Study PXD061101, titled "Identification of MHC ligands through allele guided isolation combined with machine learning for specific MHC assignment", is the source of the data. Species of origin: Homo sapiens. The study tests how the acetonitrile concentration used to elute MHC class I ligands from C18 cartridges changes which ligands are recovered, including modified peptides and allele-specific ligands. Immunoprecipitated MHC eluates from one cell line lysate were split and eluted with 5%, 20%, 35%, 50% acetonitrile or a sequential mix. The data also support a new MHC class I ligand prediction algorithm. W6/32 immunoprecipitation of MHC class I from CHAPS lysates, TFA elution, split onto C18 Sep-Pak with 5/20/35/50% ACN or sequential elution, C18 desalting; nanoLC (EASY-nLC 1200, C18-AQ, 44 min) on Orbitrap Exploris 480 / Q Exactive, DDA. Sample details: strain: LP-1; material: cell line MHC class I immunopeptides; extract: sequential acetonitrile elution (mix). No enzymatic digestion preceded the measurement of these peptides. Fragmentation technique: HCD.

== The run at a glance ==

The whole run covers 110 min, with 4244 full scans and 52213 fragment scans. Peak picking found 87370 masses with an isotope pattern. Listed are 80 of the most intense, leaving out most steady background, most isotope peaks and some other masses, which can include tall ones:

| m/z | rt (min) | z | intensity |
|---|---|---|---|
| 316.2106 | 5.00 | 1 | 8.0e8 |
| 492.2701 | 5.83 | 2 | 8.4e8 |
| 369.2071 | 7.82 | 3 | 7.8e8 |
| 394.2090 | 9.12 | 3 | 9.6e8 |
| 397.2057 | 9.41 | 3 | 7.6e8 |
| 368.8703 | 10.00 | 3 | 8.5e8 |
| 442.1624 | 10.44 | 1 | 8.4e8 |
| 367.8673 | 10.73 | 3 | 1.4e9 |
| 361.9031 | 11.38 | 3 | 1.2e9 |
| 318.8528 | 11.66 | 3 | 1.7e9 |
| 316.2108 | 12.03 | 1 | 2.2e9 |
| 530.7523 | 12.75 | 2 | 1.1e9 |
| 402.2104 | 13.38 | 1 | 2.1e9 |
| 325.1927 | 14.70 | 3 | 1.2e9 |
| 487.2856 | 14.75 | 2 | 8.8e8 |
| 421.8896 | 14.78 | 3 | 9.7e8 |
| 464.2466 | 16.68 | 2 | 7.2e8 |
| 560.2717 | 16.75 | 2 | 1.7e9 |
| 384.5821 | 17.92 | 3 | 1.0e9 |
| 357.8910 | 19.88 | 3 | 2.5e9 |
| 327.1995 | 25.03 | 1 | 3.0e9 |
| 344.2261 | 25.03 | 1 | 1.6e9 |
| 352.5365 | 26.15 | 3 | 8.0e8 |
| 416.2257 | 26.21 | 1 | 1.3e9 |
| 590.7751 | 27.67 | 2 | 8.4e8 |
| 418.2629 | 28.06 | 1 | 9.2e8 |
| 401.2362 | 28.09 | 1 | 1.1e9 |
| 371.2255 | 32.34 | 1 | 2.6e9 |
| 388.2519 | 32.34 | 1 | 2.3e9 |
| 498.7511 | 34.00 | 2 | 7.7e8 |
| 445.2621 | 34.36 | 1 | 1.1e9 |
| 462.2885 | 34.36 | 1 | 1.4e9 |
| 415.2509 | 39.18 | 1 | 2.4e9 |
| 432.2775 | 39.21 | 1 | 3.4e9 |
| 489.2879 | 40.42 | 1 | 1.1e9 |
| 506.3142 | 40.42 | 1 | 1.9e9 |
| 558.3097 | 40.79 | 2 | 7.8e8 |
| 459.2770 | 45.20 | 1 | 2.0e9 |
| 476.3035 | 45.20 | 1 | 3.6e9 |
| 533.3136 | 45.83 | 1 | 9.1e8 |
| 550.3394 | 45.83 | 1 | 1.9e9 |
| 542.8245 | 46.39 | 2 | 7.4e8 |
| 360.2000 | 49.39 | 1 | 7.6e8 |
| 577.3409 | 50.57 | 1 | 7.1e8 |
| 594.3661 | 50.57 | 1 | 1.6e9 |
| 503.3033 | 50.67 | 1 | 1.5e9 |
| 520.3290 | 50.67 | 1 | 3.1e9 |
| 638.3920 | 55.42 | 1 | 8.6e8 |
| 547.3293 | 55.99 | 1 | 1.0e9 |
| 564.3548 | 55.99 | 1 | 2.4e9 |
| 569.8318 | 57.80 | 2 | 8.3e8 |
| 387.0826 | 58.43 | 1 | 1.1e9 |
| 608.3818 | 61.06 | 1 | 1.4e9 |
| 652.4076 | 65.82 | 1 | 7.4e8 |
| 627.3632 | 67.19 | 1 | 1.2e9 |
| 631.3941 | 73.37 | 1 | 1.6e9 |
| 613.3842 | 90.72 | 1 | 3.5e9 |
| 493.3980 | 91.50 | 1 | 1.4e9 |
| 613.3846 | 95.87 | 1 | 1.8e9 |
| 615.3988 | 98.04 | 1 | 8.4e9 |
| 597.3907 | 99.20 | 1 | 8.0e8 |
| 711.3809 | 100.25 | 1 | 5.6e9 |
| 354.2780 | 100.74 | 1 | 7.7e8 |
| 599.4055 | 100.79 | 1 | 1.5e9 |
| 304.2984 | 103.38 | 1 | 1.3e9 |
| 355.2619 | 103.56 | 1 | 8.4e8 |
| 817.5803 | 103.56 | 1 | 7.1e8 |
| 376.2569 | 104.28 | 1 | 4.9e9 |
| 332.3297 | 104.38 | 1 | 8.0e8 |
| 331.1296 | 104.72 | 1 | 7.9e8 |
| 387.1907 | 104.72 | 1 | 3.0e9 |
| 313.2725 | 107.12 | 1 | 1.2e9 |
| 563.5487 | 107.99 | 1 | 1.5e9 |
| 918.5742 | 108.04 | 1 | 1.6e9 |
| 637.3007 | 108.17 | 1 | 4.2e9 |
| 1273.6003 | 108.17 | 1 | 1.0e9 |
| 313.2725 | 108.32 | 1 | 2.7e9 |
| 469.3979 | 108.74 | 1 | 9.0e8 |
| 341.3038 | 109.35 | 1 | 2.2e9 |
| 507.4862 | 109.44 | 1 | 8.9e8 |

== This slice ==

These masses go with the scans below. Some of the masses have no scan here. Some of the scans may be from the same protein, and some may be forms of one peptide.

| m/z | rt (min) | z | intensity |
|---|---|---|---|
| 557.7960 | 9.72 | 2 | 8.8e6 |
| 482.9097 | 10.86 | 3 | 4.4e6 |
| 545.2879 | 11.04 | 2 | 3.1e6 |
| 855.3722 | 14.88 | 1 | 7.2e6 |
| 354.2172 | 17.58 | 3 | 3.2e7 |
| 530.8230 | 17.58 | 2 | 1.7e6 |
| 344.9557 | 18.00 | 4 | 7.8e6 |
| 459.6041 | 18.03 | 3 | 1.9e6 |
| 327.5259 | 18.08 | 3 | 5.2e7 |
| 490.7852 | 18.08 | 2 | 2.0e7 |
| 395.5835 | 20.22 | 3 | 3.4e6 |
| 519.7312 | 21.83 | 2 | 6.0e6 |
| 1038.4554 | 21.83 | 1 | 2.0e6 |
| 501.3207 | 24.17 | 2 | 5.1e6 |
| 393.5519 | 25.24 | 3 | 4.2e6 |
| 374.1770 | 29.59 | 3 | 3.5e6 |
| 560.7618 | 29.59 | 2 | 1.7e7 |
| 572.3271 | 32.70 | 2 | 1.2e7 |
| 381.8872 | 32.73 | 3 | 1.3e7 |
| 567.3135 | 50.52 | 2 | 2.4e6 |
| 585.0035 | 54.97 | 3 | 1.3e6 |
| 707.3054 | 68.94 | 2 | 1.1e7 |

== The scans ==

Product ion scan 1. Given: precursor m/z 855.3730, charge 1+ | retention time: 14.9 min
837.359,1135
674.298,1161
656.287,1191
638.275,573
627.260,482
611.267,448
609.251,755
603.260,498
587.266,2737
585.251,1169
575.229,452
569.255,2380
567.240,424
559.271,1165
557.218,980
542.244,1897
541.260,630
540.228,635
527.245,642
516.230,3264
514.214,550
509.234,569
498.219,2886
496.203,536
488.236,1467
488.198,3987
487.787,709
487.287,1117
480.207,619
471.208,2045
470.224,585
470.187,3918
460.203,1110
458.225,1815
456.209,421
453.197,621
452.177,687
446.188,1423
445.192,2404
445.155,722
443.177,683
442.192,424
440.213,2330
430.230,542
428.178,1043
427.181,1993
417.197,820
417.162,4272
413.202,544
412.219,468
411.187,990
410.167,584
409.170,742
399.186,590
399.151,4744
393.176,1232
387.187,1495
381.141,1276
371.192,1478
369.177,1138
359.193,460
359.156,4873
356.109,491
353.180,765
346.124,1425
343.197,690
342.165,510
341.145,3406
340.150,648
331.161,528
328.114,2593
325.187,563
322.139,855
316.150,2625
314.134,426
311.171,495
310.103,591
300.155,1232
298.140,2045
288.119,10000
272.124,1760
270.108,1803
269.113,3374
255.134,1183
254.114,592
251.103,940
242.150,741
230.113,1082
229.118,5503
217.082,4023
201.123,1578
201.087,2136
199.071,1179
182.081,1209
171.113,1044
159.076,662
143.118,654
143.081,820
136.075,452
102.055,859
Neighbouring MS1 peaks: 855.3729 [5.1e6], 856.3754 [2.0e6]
Labelled peaks: 182.081 [y1 +Y], 269.113 [y2 +S], 340.150 [y3 +A], 411.187 [y4 +A], 540.228 [y5 +E], 627.260 [y6 +S], 229.118 [b2 +VE], 316.150 [b3 +S], 445.192 [b4 +E], 516.230 [b5 +A], 587.266 [b6 +A], 674.298 [b7 +S], 251.103 [y2-H2O], 322.139 [y3-H2O], 393.176 [y4-H2O], 609.251 [y6-H2O], 427.181 [b4-H2O], 498.219 [b5-H2O], 569.255 [b6-H2O], 656.287 [b7-H2O], 201.123 [a2], 417.197 [a4], 488.236 [a5], 559.271 [a6], 837.359 [precursor-H2O], 230.113 [int. AAS], 254.114 [int. EAA-H2O], 270.108 [int. SEA-H2O], 272.124 [int. EAA], 288.119 [int. SEA], 328.114 [int. ESE-H2O], 346.124 [int. ESE], 359.156 [int. SEAA], 417.162 [int. ESEA], 102.055 [imm E], 136.075 [imm Y]
Potential peptides:
1. VESEAASY, 95%

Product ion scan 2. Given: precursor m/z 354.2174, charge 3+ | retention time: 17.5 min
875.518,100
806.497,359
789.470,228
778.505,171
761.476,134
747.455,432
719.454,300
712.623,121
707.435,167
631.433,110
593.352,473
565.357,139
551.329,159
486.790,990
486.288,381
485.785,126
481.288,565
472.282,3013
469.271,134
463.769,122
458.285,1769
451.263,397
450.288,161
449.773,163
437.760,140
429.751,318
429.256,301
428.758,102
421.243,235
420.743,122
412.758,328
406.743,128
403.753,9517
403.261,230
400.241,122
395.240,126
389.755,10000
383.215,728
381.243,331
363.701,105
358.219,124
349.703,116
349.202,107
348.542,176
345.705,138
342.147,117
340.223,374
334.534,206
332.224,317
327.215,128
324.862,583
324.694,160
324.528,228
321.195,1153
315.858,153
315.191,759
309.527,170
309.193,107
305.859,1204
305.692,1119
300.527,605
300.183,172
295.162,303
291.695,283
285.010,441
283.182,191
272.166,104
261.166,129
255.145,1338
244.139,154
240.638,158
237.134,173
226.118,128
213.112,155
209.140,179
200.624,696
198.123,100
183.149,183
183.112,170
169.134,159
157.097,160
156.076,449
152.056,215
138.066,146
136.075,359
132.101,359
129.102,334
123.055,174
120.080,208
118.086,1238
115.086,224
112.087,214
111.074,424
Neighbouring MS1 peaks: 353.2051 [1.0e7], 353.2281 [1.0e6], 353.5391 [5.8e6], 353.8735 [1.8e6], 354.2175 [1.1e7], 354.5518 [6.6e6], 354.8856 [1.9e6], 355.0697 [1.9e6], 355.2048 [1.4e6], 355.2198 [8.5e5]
Labelled peaks: 118.086 [y1 +V], 255.145 [y2 +H], 451.263 [y4 +PV], 244.139 [b2 +RS], 400.241 [b3 +R], 200.624 [b3(2+)], 305.692 [b5(2+) +PL], 707.435 [b6 +P], 806.497 [b7 +V], 403.753 [b7(2+)], 472.282 [b8(2+) +H], 237.134 [y2-H2O], 383.215 [b3-NH3], 240.638 [b4-NH3(2+)], 593.352 [b5-NH3], 345.705 [b6-NH3(2+)], 789.470 [b7-NH3], 395.240 [b7-NH3(2+)], 463.769 [b8-NH3(2+)], 778.505 [a7], 348.542 [precursor-NH3(3+)], 112.087 [imm R-NH3]
Potential peptides:
1. RSRPLPVHV, 99%

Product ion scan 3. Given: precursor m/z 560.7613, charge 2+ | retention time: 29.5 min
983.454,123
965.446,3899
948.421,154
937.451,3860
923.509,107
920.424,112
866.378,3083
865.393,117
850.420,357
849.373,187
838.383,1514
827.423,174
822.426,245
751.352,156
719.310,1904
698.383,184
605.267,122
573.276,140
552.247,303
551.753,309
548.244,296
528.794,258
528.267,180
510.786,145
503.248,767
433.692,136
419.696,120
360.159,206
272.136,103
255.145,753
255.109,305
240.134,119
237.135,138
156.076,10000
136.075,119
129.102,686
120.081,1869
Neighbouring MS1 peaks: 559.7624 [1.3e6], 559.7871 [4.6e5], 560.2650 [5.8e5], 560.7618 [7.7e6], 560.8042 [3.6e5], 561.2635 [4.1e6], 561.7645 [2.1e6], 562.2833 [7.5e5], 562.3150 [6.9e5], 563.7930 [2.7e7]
Labelled peaks: 156.076 [y1 +H], 255.145 [y2 +V], 573.276 [y5 +GNF], 503.248 [y8(2+) +RFE], 272.136 [b2 +DR], 548.244 [b4 +FE], 605.267 [b5 +G], 719.310 [b6 +N], 360.159 [b6(2+)], 866.378 [b7 +F], 433.692 [b7(2+)], 965.446 [b8 +V], 237.135 [y2-H2O], 255.109 [b2-NH3], 948.421 [b8-NH3], 838.383 [a7], 937.451 [a8], 551.753 [precursor-H2O(2+)], 552.247 [precursor-NH3(2+)], 120.081 [imm F]
Potential peptides:
1. DRFEGNFVH, 99%

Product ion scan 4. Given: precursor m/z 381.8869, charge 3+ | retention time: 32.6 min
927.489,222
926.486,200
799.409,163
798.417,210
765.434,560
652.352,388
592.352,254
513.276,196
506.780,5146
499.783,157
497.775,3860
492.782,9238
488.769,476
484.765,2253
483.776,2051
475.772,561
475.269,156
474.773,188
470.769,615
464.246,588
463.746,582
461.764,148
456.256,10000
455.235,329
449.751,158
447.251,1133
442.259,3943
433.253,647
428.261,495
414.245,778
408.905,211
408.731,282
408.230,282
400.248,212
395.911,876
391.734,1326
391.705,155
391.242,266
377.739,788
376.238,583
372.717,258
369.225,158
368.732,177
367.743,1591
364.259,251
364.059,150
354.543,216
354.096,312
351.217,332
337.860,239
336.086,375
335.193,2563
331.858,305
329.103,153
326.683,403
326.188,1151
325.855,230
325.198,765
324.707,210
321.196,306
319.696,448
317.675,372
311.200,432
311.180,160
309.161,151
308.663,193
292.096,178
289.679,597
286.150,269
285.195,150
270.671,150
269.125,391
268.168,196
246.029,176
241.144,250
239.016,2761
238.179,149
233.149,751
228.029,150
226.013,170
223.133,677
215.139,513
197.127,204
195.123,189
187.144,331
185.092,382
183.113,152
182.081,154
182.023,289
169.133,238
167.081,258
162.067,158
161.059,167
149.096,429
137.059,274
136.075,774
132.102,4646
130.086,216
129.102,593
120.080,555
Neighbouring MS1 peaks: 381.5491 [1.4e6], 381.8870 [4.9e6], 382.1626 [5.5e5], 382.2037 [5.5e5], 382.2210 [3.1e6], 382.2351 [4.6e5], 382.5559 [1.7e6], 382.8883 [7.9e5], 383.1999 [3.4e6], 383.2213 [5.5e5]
Labelled peaks: 132.102 [y1 +L], 233.149 [y2 +T], 286.150 [b2 +ER], 513.276 [b4 +LN], 335.193 [b5(2+) +R], 391.734 [b6(2+) +L], 456.256 [b7(2+) +E], 506.780 [b8(2+) +T], 215.139 [y2-H2O], 269.125 [b2-NH3], 652.352 [b5-NH3], 326.188 [b5-H2O(2+)], 326.683 [b5-NH3(2+)], 765.434 [b6-NH3], 447.251 [b7-H2O(2+)], 497.775 [b8-H2O(2+)]
Potential peptides:
1. ERLNRLETL, 99%

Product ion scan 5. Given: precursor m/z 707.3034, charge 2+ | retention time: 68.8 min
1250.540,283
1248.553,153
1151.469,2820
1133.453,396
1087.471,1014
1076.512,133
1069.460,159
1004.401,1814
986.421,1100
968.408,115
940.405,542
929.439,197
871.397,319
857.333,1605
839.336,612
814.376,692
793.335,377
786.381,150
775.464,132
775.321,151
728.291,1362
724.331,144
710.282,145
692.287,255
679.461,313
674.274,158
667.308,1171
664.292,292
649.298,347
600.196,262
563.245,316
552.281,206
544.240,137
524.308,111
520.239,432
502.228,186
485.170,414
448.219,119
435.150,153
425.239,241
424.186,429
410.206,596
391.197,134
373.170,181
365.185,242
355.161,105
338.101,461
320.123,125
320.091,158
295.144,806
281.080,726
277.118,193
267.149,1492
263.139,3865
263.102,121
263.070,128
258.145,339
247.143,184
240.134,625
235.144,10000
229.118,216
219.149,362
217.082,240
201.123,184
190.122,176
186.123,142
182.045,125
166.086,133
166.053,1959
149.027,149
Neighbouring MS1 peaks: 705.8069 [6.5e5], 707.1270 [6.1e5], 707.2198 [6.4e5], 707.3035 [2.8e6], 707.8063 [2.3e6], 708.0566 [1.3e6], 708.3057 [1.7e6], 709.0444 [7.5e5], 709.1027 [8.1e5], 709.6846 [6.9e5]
Labelled peaks: 166.053 [y1 +M(ox)], 281.080 [y2 +D], 338.101 [y3 +G], 485.170 [y4 +F], 600.196 [y5 +D], 728.291 [y6 +K], 857.333 [y7 +E], 1004.401 [y8 +F], 1151.469 [y9 +F], 1250.540 [y10 +V], 263.139 [b2 +YV], 410.206 [b3 +F], 929.439 [b7], 1076.512 [b8 +F], 1248.553 [b10 +GD], 217.082 [y2-CH4SO], 263.070 [y2-H2O], 320.091 [y3-H2O], 664.292 [y6-CH4SO], 710.282 [y6-H2O], 793.335 [y7-CH4SO], 940.405 [y8-CH4SO], 1087.471 [y9-CH4SO], 1133.453 [y9-H2O], 235.144 [a2], 219.149 [int. VF-CO], 240.134 [int. EK-H2O], 247.143 [int. VF], 258.145 [int. EK], 263.102 [int. DF], 267.149 [int. FF-CO], 277.118 [int. FE], 295.144 [int. FF], 320.123 [int. DFG], 355.161 [int. EKD-H2O], 373.170 [int. EKD], 391.197 [int. KDF], 424.186 [int. FFE], 435.150 [int. DFGD], 448.219 [int. KDFG], 520.239 [int. FEKD], 552.281 [int. FFEK]
Potential peptides:
1. YVFFEKDFGDM(ox), 99%

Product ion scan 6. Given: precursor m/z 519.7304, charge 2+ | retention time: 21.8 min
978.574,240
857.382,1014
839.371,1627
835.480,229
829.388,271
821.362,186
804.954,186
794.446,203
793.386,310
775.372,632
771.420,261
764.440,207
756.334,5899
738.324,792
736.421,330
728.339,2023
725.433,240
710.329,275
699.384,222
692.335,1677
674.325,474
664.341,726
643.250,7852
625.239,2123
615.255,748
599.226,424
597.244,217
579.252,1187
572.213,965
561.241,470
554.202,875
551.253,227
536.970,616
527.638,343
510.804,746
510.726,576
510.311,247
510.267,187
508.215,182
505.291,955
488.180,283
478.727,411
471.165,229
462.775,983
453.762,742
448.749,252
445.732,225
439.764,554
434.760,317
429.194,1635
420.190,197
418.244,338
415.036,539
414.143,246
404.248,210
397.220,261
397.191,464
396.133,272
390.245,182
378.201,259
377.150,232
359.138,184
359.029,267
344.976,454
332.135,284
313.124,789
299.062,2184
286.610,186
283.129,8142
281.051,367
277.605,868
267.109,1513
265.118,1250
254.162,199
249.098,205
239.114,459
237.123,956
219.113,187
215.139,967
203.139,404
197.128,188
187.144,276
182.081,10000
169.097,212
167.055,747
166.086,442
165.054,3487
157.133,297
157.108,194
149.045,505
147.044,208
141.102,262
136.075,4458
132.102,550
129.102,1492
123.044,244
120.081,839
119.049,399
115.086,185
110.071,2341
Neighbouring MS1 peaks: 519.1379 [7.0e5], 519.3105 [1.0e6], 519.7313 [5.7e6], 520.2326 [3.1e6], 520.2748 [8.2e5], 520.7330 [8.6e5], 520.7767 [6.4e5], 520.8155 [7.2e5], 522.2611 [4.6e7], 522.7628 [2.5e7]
Labelled peaks: 182.081 [y1 +Y], 283.129 [y2 +T], 267.109 [b2 +HE], 414.143 [b3 +M(ox)], 471.165 [b4 +G], 572.213 [b5 +T], 286.610 [b5(2+)], 643.250 [b6 +A], 756.334 [b7 +I], 857.382 [b8 +T], 429.194 [b8(2+)], 265.118 [y2-H2O], 378.201 [y3-H2O], 249.098 [b2-H2O], 396.133 [b3-H2O], 508.215 [b5-CH4SO], 554.202 [b5-H2O], 277.605 [b5-H2O(2+)], 579.252 [b6-CH4SO], 625.239 [b6-H2O], 313.124 [b6-H2O(2+)], 692.335 [b7-CH4SO], 738.324 [b7-H2O], 793.386 [b8-CH4SO], 839.371 [b8-H2O], 420.190 [b8-H2O(2+)], 239.114 [a2], 615.255 [a6], 728.339 [a7], 829.388 [a8], 510.726 [precursor-H2O(2+)], 187.144 [int. IT-CO], 197.128 [int. IT-H2O], 215.139 [int. IT], 377.150 [int. M(ox)GTA], 110.071 [imm H], 136.075 [imm Y]
Potential peptides:
1. HEM(ox)GTAITY, 99%

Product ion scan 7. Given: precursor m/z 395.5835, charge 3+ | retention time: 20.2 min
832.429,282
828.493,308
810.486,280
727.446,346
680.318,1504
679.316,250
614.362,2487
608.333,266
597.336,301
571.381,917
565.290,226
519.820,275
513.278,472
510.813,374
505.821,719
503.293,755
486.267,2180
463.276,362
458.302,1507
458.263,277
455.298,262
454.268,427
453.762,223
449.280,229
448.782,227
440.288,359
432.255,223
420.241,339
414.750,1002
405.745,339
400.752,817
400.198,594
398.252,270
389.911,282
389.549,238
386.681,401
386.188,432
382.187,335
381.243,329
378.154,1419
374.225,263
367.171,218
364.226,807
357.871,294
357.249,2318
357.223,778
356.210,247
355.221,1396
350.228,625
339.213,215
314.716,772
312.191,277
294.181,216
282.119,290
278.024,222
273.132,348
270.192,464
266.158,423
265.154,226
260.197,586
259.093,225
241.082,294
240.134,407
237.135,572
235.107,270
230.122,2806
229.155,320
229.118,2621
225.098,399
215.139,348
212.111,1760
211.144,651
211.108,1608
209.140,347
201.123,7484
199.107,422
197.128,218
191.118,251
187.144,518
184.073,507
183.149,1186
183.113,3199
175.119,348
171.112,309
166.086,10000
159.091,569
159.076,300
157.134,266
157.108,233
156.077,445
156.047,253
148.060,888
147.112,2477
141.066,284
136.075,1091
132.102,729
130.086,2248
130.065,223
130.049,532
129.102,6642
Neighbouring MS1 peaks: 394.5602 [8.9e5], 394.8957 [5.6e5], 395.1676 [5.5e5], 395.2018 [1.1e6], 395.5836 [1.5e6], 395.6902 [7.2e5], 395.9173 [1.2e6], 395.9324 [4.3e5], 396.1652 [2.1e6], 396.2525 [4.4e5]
Labelled peaks: 147.112 [y1 +K], 260.197 [y2 +L], 357.249 [y3 +P], 458.302 [y4 +T], 571.381 [y5 +I], 270.192 [b2 +RL], 357.223 [b3 +S], 486.267 [b4 +E], 614.362 [b5 +K], 727.446 [b6 +I], 364.226 [b6(2+)], 828.493 [b7 +T], 414.750 [b7(2+)], 463.276 [b8(2+) +P], 519.820 [b9(2+) +L], 129.102 [y1-H2O], 130.086 [y1-NH3], 440.288 [y4-H2O], 505.821 [y9-H2O(2+)], 339.213 [b3-H2O], 597.336 [b5-NH3], 355.221 [b6-H2O(2+)], 810.486 [b7-H2O], 405.745 [b7-H2O(2+)], 454.268 [b8-H2O(2+)], 510.813 [b9-H2O(2+)], 389.911 [precursor-NH3(3+)], 294.181 [int. ITP-H2O], 312.191 [int. ITP], 458.263 [int. LSEK]
Potential peptides:
1. RLSEKITPLK, 99%

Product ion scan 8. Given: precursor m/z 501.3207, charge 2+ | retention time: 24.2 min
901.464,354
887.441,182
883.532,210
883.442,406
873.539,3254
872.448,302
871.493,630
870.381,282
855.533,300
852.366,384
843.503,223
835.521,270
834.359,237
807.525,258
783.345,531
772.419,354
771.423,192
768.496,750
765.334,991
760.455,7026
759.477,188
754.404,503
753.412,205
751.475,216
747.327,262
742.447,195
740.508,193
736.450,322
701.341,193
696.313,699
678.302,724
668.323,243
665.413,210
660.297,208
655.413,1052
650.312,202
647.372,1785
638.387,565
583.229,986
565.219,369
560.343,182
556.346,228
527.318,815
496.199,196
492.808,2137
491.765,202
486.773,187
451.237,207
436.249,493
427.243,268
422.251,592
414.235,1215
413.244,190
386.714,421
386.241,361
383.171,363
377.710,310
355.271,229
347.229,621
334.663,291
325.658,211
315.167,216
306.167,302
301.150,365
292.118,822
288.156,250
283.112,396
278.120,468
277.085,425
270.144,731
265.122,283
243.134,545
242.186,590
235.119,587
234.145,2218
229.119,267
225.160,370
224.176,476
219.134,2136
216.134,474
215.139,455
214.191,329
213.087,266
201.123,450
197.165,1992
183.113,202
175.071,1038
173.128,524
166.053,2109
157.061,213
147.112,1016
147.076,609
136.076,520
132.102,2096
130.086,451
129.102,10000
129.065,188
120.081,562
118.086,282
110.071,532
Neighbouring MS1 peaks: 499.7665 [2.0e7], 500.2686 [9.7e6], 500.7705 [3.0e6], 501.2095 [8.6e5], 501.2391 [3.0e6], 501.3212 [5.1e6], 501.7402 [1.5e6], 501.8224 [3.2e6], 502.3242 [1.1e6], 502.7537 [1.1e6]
Labelled peaks: 147.112 [y1 +K], 234.145 [y2 +S], 347.229 [y3 +I], 560.343 [y5 +NV], 647.372 [y6 +S], 760.455 [y7 +L], 873.539 [y8 +I], 242.186 [b2 +KI], 355.271 [b3 +L], 556.346 [b5 +SN], 655.413 [b6 +V], 768.496 [b7 +I], 855.533 [b8 +S], 129.102 [y1-H2O], 130.086 [y1-NH3], 216.134 [y2-H2O], 215.139 [y4-NH3(2+)], 742.447 [y7-H2O], 224.176 [b2-H2O], 225.160 [b2-NH3], 638.387 [b6-NH3], 751.475 [b7-NH3], 214.191 [a2], 492.808 [precursor-NH3(2+)], 301.150 [int. SNV], 315.167 [int. LSN], 414.235 [int. LSNV]
Potential peptides:
1. KILSNVISK, 99%

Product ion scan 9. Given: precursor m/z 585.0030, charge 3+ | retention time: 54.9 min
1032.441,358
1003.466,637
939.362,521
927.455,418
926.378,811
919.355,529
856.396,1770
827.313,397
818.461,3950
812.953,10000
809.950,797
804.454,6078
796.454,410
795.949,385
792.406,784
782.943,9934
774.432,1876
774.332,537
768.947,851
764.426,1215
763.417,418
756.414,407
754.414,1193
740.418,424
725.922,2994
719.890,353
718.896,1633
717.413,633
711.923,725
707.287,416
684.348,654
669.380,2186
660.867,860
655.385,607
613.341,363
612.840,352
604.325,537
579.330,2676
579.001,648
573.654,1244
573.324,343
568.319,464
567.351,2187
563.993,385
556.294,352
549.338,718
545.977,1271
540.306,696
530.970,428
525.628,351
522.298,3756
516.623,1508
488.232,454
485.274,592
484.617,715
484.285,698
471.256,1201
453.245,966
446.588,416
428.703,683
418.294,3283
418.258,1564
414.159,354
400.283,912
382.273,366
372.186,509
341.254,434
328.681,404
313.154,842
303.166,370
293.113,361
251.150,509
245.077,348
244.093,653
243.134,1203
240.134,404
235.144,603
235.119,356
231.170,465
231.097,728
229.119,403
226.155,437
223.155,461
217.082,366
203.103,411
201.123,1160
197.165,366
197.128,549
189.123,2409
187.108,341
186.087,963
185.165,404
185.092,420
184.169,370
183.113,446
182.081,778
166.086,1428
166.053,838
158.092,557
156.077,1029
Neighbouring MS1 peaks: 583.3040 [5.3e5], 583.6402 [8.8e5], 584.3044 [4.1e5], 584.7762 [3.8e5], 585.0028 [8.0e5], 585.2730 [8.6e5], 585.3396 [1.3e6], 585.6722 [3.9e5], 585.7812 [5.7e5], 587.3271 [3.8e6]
Labelled peaks: 189.123 [y2 +AV], 303.166 [y3 +N], 764.426 [y13(2+)], 812.953 [y14(2+) +P], 226.155 [b2 +KP], 556.294 [b9(2+)], 612.840 [b10(2+) +I], 669.380 [b11(2+) +I], 725.922 [b12(2+) +I], 782.943 [b13(2+) +N], 818.461 [b14(2+) +A], 604.325 [b10-NH3(2+)], 660.867 [b11-NH3(2+)], 717.413 [b12-NH3(2+)], 774.432 [b13-NH3(2+)], 809.950 [b14-NH3(2+)], 579.001 [precursor-H2O(3+)], 579.330 [precursor-NH3(3+)], 158.092 [int. NA-CO], 185.092 [int. PS], 186.087 [int. NA], 217.082 [int. SE], 243.134 [int. EI], 613.341 [b10(2+) M+1]
Potential peptides:
1. KPSEERVREIIINAV, 99%

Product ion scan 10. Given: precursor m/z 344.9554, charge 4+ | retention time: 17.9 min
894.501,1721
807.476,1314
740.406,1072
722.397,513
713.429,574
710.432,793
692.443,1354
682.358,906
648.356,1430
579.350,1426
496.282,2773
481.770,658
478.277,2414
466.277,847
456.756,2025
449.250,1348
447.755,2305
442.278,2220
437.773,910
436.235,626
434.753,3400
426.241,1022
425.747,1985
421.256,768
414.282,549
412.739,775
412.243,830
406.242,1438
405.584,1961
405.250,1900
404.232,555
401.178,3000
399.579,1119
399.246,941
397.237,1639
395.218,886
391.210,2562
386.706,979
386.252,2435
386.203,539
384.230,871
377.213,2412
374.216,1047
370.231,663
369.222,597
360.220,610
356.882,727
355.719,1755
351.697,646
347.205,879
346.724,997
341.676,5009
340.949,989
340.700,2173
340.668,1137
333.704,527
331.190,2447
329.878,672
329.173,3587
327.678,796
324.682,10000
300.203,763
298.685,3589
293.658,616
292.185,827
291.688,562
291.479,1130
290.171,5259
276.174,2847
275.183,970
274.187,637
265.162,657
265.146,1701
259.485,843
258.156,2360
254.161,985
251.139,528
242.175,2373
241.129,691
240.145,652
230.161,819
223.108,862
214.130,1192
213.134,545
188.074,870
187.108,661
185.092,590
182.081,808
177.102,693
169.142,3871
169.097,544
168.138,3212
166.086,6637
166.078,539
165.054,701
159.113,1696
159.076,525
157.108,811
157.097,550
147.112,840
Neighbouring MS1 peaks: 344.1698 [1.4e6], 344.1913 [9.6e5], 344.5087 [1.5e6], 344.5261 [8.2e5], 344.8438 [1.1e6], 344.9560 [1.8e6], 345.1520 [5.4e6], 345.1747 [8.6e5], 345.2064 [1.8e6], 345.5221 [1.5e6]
Labelled peaks: 182.081 [y1 +Y], 466.277 [y3 +RK], 692.443 [y5 +II], 346.724 [y5(2+)], 807.476 [y6 +D], 894.501 [y7 +S], 447.755 [y7(2+)], 496.282 [y8(2+) +P], 331.190 [y8(3+)], 258.156 [b2 +RT], 386.252 [b3 +K], 399.246 [b10(3+)], 449.250 [y3-NH3], 240.145 [b2-H2O], 241.129 [b2-NH3], 369.222 [b3-NH3], 391.210 [b7-NH3(2+)], 230.161 [a2], 340.700 [precursor-NH3(4+)], 340.949 [precursor-NH3(4+) M+1], 399.579 [b10(3+) M+1]
Potential peptides:
1. RTKPSDIIRKY, 99%

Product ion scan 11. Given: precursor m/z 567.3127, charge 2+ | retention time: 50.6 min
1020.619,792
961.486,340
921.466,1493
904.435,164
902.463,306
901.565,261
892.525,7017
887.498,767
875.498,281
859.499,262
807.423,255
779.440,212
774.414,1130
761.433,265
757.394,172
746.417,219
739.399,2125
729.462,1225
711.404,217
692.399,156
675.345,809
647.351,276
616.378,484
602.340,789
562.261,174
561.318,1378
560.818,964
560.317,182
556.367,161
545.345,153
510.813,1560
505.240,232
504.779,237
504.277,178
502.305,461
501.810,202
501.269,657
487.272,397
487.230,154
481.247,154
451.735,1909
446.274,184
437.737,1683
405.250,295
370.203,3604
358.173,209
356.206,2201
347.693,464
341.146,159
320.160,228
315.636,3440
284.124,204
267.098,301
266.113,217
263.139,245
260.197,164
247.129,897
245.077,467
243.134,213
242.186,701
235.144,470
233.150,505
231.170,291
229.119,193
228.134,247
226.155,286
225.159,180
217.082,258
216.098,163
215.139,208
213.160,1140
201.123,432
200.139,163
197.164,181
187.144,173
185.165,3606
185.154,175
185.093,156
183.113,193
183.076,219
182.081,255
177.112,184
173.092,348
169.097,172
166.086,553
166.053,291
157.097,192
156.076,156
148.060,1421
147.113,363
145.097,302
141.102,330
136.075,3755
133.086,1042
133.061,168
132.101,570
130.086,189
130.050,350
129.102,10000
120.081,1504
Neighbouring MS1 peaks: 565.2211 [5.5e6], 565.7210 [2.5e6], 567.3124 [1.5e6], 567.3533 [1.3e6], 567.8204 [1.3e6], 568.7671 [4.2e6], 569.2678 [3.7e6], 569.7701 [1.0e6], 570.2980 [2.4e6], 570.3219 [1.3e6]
Labelled peaks: no assignments
Potential peptides: no confident match

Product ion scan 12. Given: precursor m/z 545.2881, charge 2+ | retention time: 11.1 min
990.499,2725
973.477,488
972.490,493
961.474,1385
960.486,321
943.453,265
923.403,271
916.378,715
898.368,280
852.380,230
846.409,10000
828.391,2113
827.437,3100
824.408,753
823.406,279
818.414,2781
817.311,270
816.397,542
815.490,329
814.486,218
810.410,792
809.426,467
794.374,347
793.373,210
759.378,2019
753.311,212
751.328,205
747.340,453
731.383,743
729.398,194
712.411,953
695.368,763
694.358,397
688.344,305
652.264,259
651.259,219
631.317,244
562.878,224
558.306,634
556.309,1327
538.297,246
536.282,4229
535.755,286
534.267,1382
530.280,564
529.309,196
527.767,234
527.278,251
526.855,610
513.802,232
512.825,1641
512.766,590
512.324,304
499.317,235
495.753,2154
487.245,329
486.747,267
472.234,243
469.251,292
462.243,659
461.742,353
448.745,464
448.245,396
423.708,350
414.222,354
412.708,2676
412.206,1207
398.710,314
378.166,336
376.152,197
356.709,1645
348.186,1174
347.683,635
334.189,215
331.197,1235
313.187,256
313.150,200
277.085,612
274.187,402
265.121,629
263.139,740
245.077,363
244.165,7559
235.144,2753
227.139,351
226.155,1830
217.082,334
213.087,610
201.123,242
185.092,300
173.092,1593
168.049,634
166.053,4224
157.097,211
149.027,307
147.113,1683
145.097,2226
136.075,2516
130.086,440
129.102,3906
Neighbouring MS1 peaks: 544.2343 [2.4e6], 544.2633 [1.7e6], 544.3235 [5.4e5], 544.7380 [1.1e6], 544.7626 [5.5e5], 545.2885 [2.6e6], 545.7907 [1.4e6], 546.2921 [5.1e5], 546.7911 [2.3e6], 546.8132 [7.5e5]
Labelled peaks: 147.113 [y1 +K], 244.165 [y2 +P], 331.197 [y3 +S], 556.309 [y6 +PGA], 712.411 [y7 +R], 356.709 [y7(2+)], 827.437 [y8 +D], 414.222 [y8(2+)], 990.499 [y9 +Y], 495.753 [y9(2+)], 263.139 [b2 +VY], 378.166 [b3 +D], 534.267 [b4 +R], 631.317 [b5 +P], 688.344 [b6 +G], 759.378 [b7 +A], 846.409 [b8 +S], 423.708 [b8(2+)], 472.234 [b9(2+) +P], 129.102 [y1-H2O], 130.086 [y1-NH3], 226.155 [y2-H2O], 227.139 [y2-NH3], 313.187 [y3-H2O], 538.297 [y6-H2O], 809.426 [y8-H2O], 810.410 [y8-NH3], 972.490 [y9-H2O], 973.477 [y9-NH3], 486.747 [y9-H2O(2+)], 487.245 [y9-NH3(2+)], 235.144 [a2], 731.383 [a7], 818.414 [a8], 536.282 [precursor-H2O(2+)], 157.097 [int. SP-CO], 185.092 [int. SP], 313.150 [int. PGAS], 136.075 [imm Y]
Potential peptides:
1. VYDRPGASPK, 99%

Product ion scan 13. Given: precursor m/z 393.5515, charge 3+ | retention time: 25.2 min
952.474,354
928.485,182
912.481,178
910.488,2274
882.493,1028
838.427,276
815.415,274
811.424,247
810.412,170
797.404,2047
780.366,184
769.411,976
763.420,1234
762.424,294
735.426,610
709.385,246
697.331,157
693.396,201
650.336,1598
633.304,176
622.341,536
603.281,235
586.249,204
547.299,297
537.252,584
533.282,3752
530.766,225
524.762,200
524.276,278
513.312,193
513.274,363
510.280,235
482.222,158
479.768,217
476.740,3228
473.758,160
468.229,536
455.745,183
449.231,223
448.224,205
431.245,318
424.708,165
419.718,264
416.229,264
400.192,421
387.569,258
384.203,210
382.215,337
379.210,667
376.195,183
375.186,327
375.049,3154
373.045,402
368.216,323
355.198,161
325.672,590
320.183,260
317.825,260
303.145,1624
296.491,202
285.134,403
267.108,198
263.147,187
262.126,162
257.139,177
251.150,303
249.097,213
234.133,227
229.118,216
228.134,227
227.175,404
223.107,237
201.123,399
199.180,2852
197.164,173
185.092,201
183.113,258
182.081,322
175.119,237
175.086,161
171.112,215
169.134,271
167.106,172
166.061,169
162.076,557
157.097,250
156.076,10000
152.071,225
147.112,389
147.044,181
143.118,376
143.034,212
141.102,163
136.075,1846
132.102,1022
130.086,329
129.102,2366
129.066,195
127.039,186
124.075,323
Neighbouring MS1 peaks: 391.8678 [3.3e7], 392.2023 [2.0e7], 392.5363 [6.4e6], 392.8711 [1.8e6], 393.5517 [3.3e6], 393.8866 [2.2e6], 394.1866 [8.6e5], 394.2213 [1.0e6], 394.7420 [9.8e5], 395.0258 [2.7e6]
Labelled peaks: 156.076 [y1 +H], 303.145 [y2 +F], 416.229 [y3 +L], 709.385 [y5 +RH], 355.198 [y5(2+)], 838.427 [y6 +E], 419.718 [y6(2+)], 952.474 [y7 +N], 476.740 [y7(2+)], 533.282 [y8(2+) +I], 227.175 [b2 +II], 763.420 [b6], 382.215 [b6(2+)], 285.134 [y2-H2O], 468.229 [y7-NH3(2+)], 524.276 [y8-H2O(2+)], 199.180 [a2], 735.426 [a6], 228.134 [int. IN], 251.150 [int. HL], 400.192 [int. NER], 513.274 [int. INER], 537.252 [int. NERH]
Potential peptides:
1. IINERHLFH, 99%

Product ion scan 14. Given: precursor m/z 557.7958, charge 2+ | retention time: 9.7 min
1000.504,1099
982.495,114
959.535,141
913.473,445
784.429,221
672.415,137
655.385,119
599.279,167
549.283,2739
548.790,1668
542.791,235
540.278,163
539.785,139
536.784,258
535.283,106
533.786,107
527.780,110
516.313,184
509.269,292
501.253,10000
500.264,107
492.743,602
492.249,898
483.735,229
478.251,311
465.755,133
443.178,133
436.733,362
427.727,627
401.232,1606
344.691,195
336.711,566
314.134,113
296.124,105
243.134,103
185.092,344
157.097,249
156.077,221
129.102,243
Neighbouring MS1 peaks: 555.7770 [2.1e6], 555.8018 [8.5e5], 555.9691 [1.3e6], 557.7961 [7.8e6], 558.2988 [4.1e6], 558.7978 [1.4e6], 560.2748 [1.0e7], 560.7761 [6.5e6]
Labelled peaks: 516.313 [y4], 672.415 [y5 +R], 336.711 [y5(2+)], 401.232 [y6(2+) +E], 465.755 [y7(2+) +E], 509.269 [y8(2+) +S], 185.092 [b2 +PS], 314.134 [b3 +E], 443.178 [b4 +E], 599.279 [b5 +R], 427.727 [b7(2+) +VR], 492.249 [b8(2+) +E], 243.134 [y2-H2O], 655.385 [y5-NH3], 784.429 [y6-NH3], 913.473 [y7-NH3], 1000.504 [y8-NH3], 500.264 [y8-H2O(2+)], 296.124 [b3-H2O], 483.735 [b8-NH3(2+)], 157.097 [a2], 548.790 [precursor-H2O(2+)], 549.283 [precursor-NH3(2+)]
Potential peptides:
1. PSEERVREI, 99%

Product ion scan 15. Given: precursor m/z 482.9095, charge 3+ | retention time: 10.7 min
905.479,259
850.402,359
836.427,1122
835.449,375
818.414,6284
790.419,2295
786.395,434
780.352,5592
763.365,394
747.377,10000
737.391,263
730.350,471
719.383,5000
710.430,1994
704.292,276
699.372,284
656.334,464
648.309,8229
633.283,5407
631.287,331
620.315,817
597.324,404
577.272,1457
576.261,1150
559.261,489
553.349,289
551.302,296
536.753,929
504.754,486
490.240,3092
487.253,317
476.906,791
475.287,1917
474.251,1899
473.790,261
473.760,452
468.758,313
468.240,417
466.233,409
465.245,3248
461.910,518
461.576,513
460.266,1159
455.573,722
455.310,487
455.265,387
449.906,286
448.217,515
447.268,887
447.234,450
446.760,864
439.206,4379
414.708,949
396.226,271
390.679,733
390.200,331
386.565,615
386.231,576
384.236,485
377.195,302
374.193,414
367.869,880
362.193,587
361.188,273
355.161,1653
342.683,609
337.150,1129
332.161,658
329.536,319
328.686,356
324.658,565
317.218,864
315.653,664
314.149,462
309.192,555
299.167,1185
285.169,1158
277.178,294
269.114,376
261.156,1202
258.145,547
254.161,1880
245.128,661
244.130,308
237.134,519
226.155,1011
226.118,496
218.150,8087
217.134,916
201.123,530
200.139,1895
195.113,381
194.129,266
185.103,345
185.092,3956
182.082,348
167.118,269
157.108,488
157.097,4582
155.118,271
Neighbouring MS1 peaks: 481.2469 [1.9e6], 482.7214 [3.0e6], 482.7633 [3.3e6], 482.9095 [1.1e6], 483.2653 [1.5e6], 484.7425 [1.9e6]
Labelled peaks: 763.365 [y7], 850.402 [y8 +S], 460.266 [b4], 597.324 [b5 +H], 299.167 [b5(2+)], 342.683 [b6(2+) +S], 414.708 [b8(2+) +SG], 536.753 [b10(2+) +PM(ox)], 258.145 [y2-H2O], 786.395 [y8-CH4SO], 377.195 [b7-H2O(2+)], 461.576 [precursor-CH4SO(3+)], 476.906 [precursor-H2O(3+)], 461.910 [precursor-CH4SO(3+) M+1]
Potential peptides:
1. RVFGHSSGPM(ox)VEK, 90%
Further peaks fit a co-eluting peptide: RAFDSAVAK [z=2] - 218.150 [y2], 317.218 [y3], 475.287 [y5], 490.240 [b4], 577.272 [b5], 648.309 [b6], 747.377 [b7], 818.414 [b8]

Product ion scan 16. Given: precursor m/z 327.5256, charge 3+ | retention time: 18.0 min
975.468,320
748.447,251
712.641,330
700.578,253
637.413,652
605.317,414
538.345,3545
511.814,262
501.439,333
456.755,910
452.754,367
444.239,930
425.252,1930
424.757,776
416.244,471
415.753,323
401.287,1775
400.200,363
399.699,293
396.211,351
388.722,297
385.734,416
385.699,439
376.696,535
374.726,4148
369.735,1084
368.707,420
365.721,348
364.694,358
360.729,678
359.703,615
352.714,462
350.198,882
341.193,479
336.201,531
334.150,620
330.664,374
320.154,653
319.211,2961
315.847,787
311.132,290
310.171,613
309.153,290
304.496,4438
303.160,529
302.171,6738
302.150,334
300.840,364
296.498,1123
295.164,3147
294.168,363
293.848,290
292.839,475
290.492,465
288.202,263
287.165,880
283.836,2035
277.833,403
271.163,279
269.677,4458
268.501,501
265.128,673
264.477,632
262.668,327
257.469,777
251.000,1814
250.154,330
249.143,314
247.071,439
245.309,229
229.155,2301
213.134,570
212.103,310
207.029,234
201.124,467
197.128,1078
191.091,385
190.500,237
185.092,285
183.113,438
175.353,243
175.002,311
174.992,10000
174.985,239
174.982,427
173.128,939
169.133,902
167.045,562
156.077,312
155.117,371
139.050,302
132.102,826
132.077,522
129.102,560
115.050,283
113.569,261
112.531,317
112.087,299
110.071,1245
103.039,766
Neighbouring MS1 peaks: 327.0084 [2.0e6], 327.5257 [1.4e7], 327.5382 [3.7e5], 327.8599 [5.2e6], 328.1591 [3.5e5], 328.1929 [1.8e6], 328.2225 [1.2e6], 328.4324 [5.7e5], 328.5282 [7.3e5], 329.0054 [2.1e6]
Labelled peaks: 132.102 [y1 +L], 401.287 [y3 +RL], 538.345 [y4 +H], 269.677 [y4(2+)], 637.413 [y5 +V], 319.211 [y5(2+)], 369.735 [y6(2+) +T], 360.729 [y6-H2O(2+)], 424.757 [y7-H2O(2+)], 425.252 [y7-NH3(2+)], 110.071 [imm H], 112.087 [imm R-NH3]
Potential peptides:
1. NQTVHRLL, 98%

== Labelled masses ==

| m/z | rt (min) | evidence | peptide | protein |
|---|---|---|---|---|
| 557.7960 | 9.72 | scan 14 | PSEERVREI | RRM2 (or a close relative) |
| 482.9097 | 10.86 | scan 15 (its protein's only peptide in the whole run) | RVFGHSSGPM(ox)VEK | FUNDC1 (rests on one peptide) |
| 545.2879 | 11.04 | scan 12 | VYDRPGASPK | NUP160 |
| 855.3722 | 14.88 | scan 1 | VESEAASY | PSME3 |
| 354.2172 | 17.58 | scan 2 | RSRPLPVHV | IGSF8 |
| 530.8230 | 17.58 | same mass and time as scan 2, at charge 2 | RSRPLPVHV | IGSF8 |
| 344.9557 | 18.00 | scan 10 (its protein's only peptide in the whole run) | RTKPSDIIRKY | ZDBF2 (rests on one peptide) |
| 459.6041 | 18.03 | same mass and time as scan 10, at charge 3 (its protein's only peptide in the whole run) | RTKPSDIIRKY | ZDBF2 (rests on one peptide) |
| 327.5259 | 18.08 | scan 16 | NQTVHRLL | NUP160 |
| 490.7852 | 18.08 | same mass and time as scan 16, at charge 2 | NQTVHRLL | NUP160 |
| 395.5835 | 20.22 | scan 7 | RLSEKITPLK | TIPARP |
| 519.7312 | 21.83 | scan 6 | HEM(ox)GTAITY | ATP8B2 |
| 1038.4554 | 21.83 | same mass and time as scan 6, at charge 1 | HEM(ox)GTAITY | ATP8B2 |
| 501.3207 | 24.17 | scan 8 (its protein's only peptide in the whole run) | KILSNVISK | DENND4A (rests on one peptide) |
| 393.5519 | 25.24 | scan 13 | IINERHLFH | TIPARP |
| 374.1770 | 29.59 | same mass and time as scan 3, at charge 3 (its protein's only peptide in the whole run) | DRFEGNFVH | SETD7 (rests on one peptide) |
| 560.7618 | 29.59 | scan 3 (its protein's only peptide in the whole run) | DRFEGNFVH | SETD7 (rests on one peptide) |
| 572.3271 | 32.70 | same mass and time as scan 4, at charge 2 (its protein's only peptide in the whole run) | ERLNRLETL | PDE4DIP (rests on one peptide) |
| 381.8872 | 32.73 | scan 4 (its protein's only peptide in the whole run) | ERLNRLETL | PDE4DIP (rests on one peptide) |
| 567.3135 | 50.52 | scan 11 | unknown | - |
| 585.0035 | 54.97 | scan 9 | KPSEERVREIIINAV | RRM2 |
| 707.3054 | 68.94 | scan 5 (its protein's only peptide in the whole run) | YVFFEKDFGDM(ox) | TRIB1 (rests on one peptide) |

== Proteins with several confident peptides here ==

- Scans 7 and 13: 2 peptides of Protein mono-ADP-ribosyltransferase TIPARP (TIPARP, Q7Z3E1). These scans cover residues 28-37 and 524-532 of its 657 residues.
- Scans 9 and 14: 2 peptides of Ribonucleoside-diphosphate reductase subunit M2 (RRM2, P31350). These scans cover residues 283-297 of its 389 residues. 1 of the peptides could also come from a close relative.
- Scans 12 and 16: 2 peptides of Nuclear pore complex protein Nup160 (NUP160, Q12769). These scans cover residues 158-165 and 1150-1159 of its 1436 residues.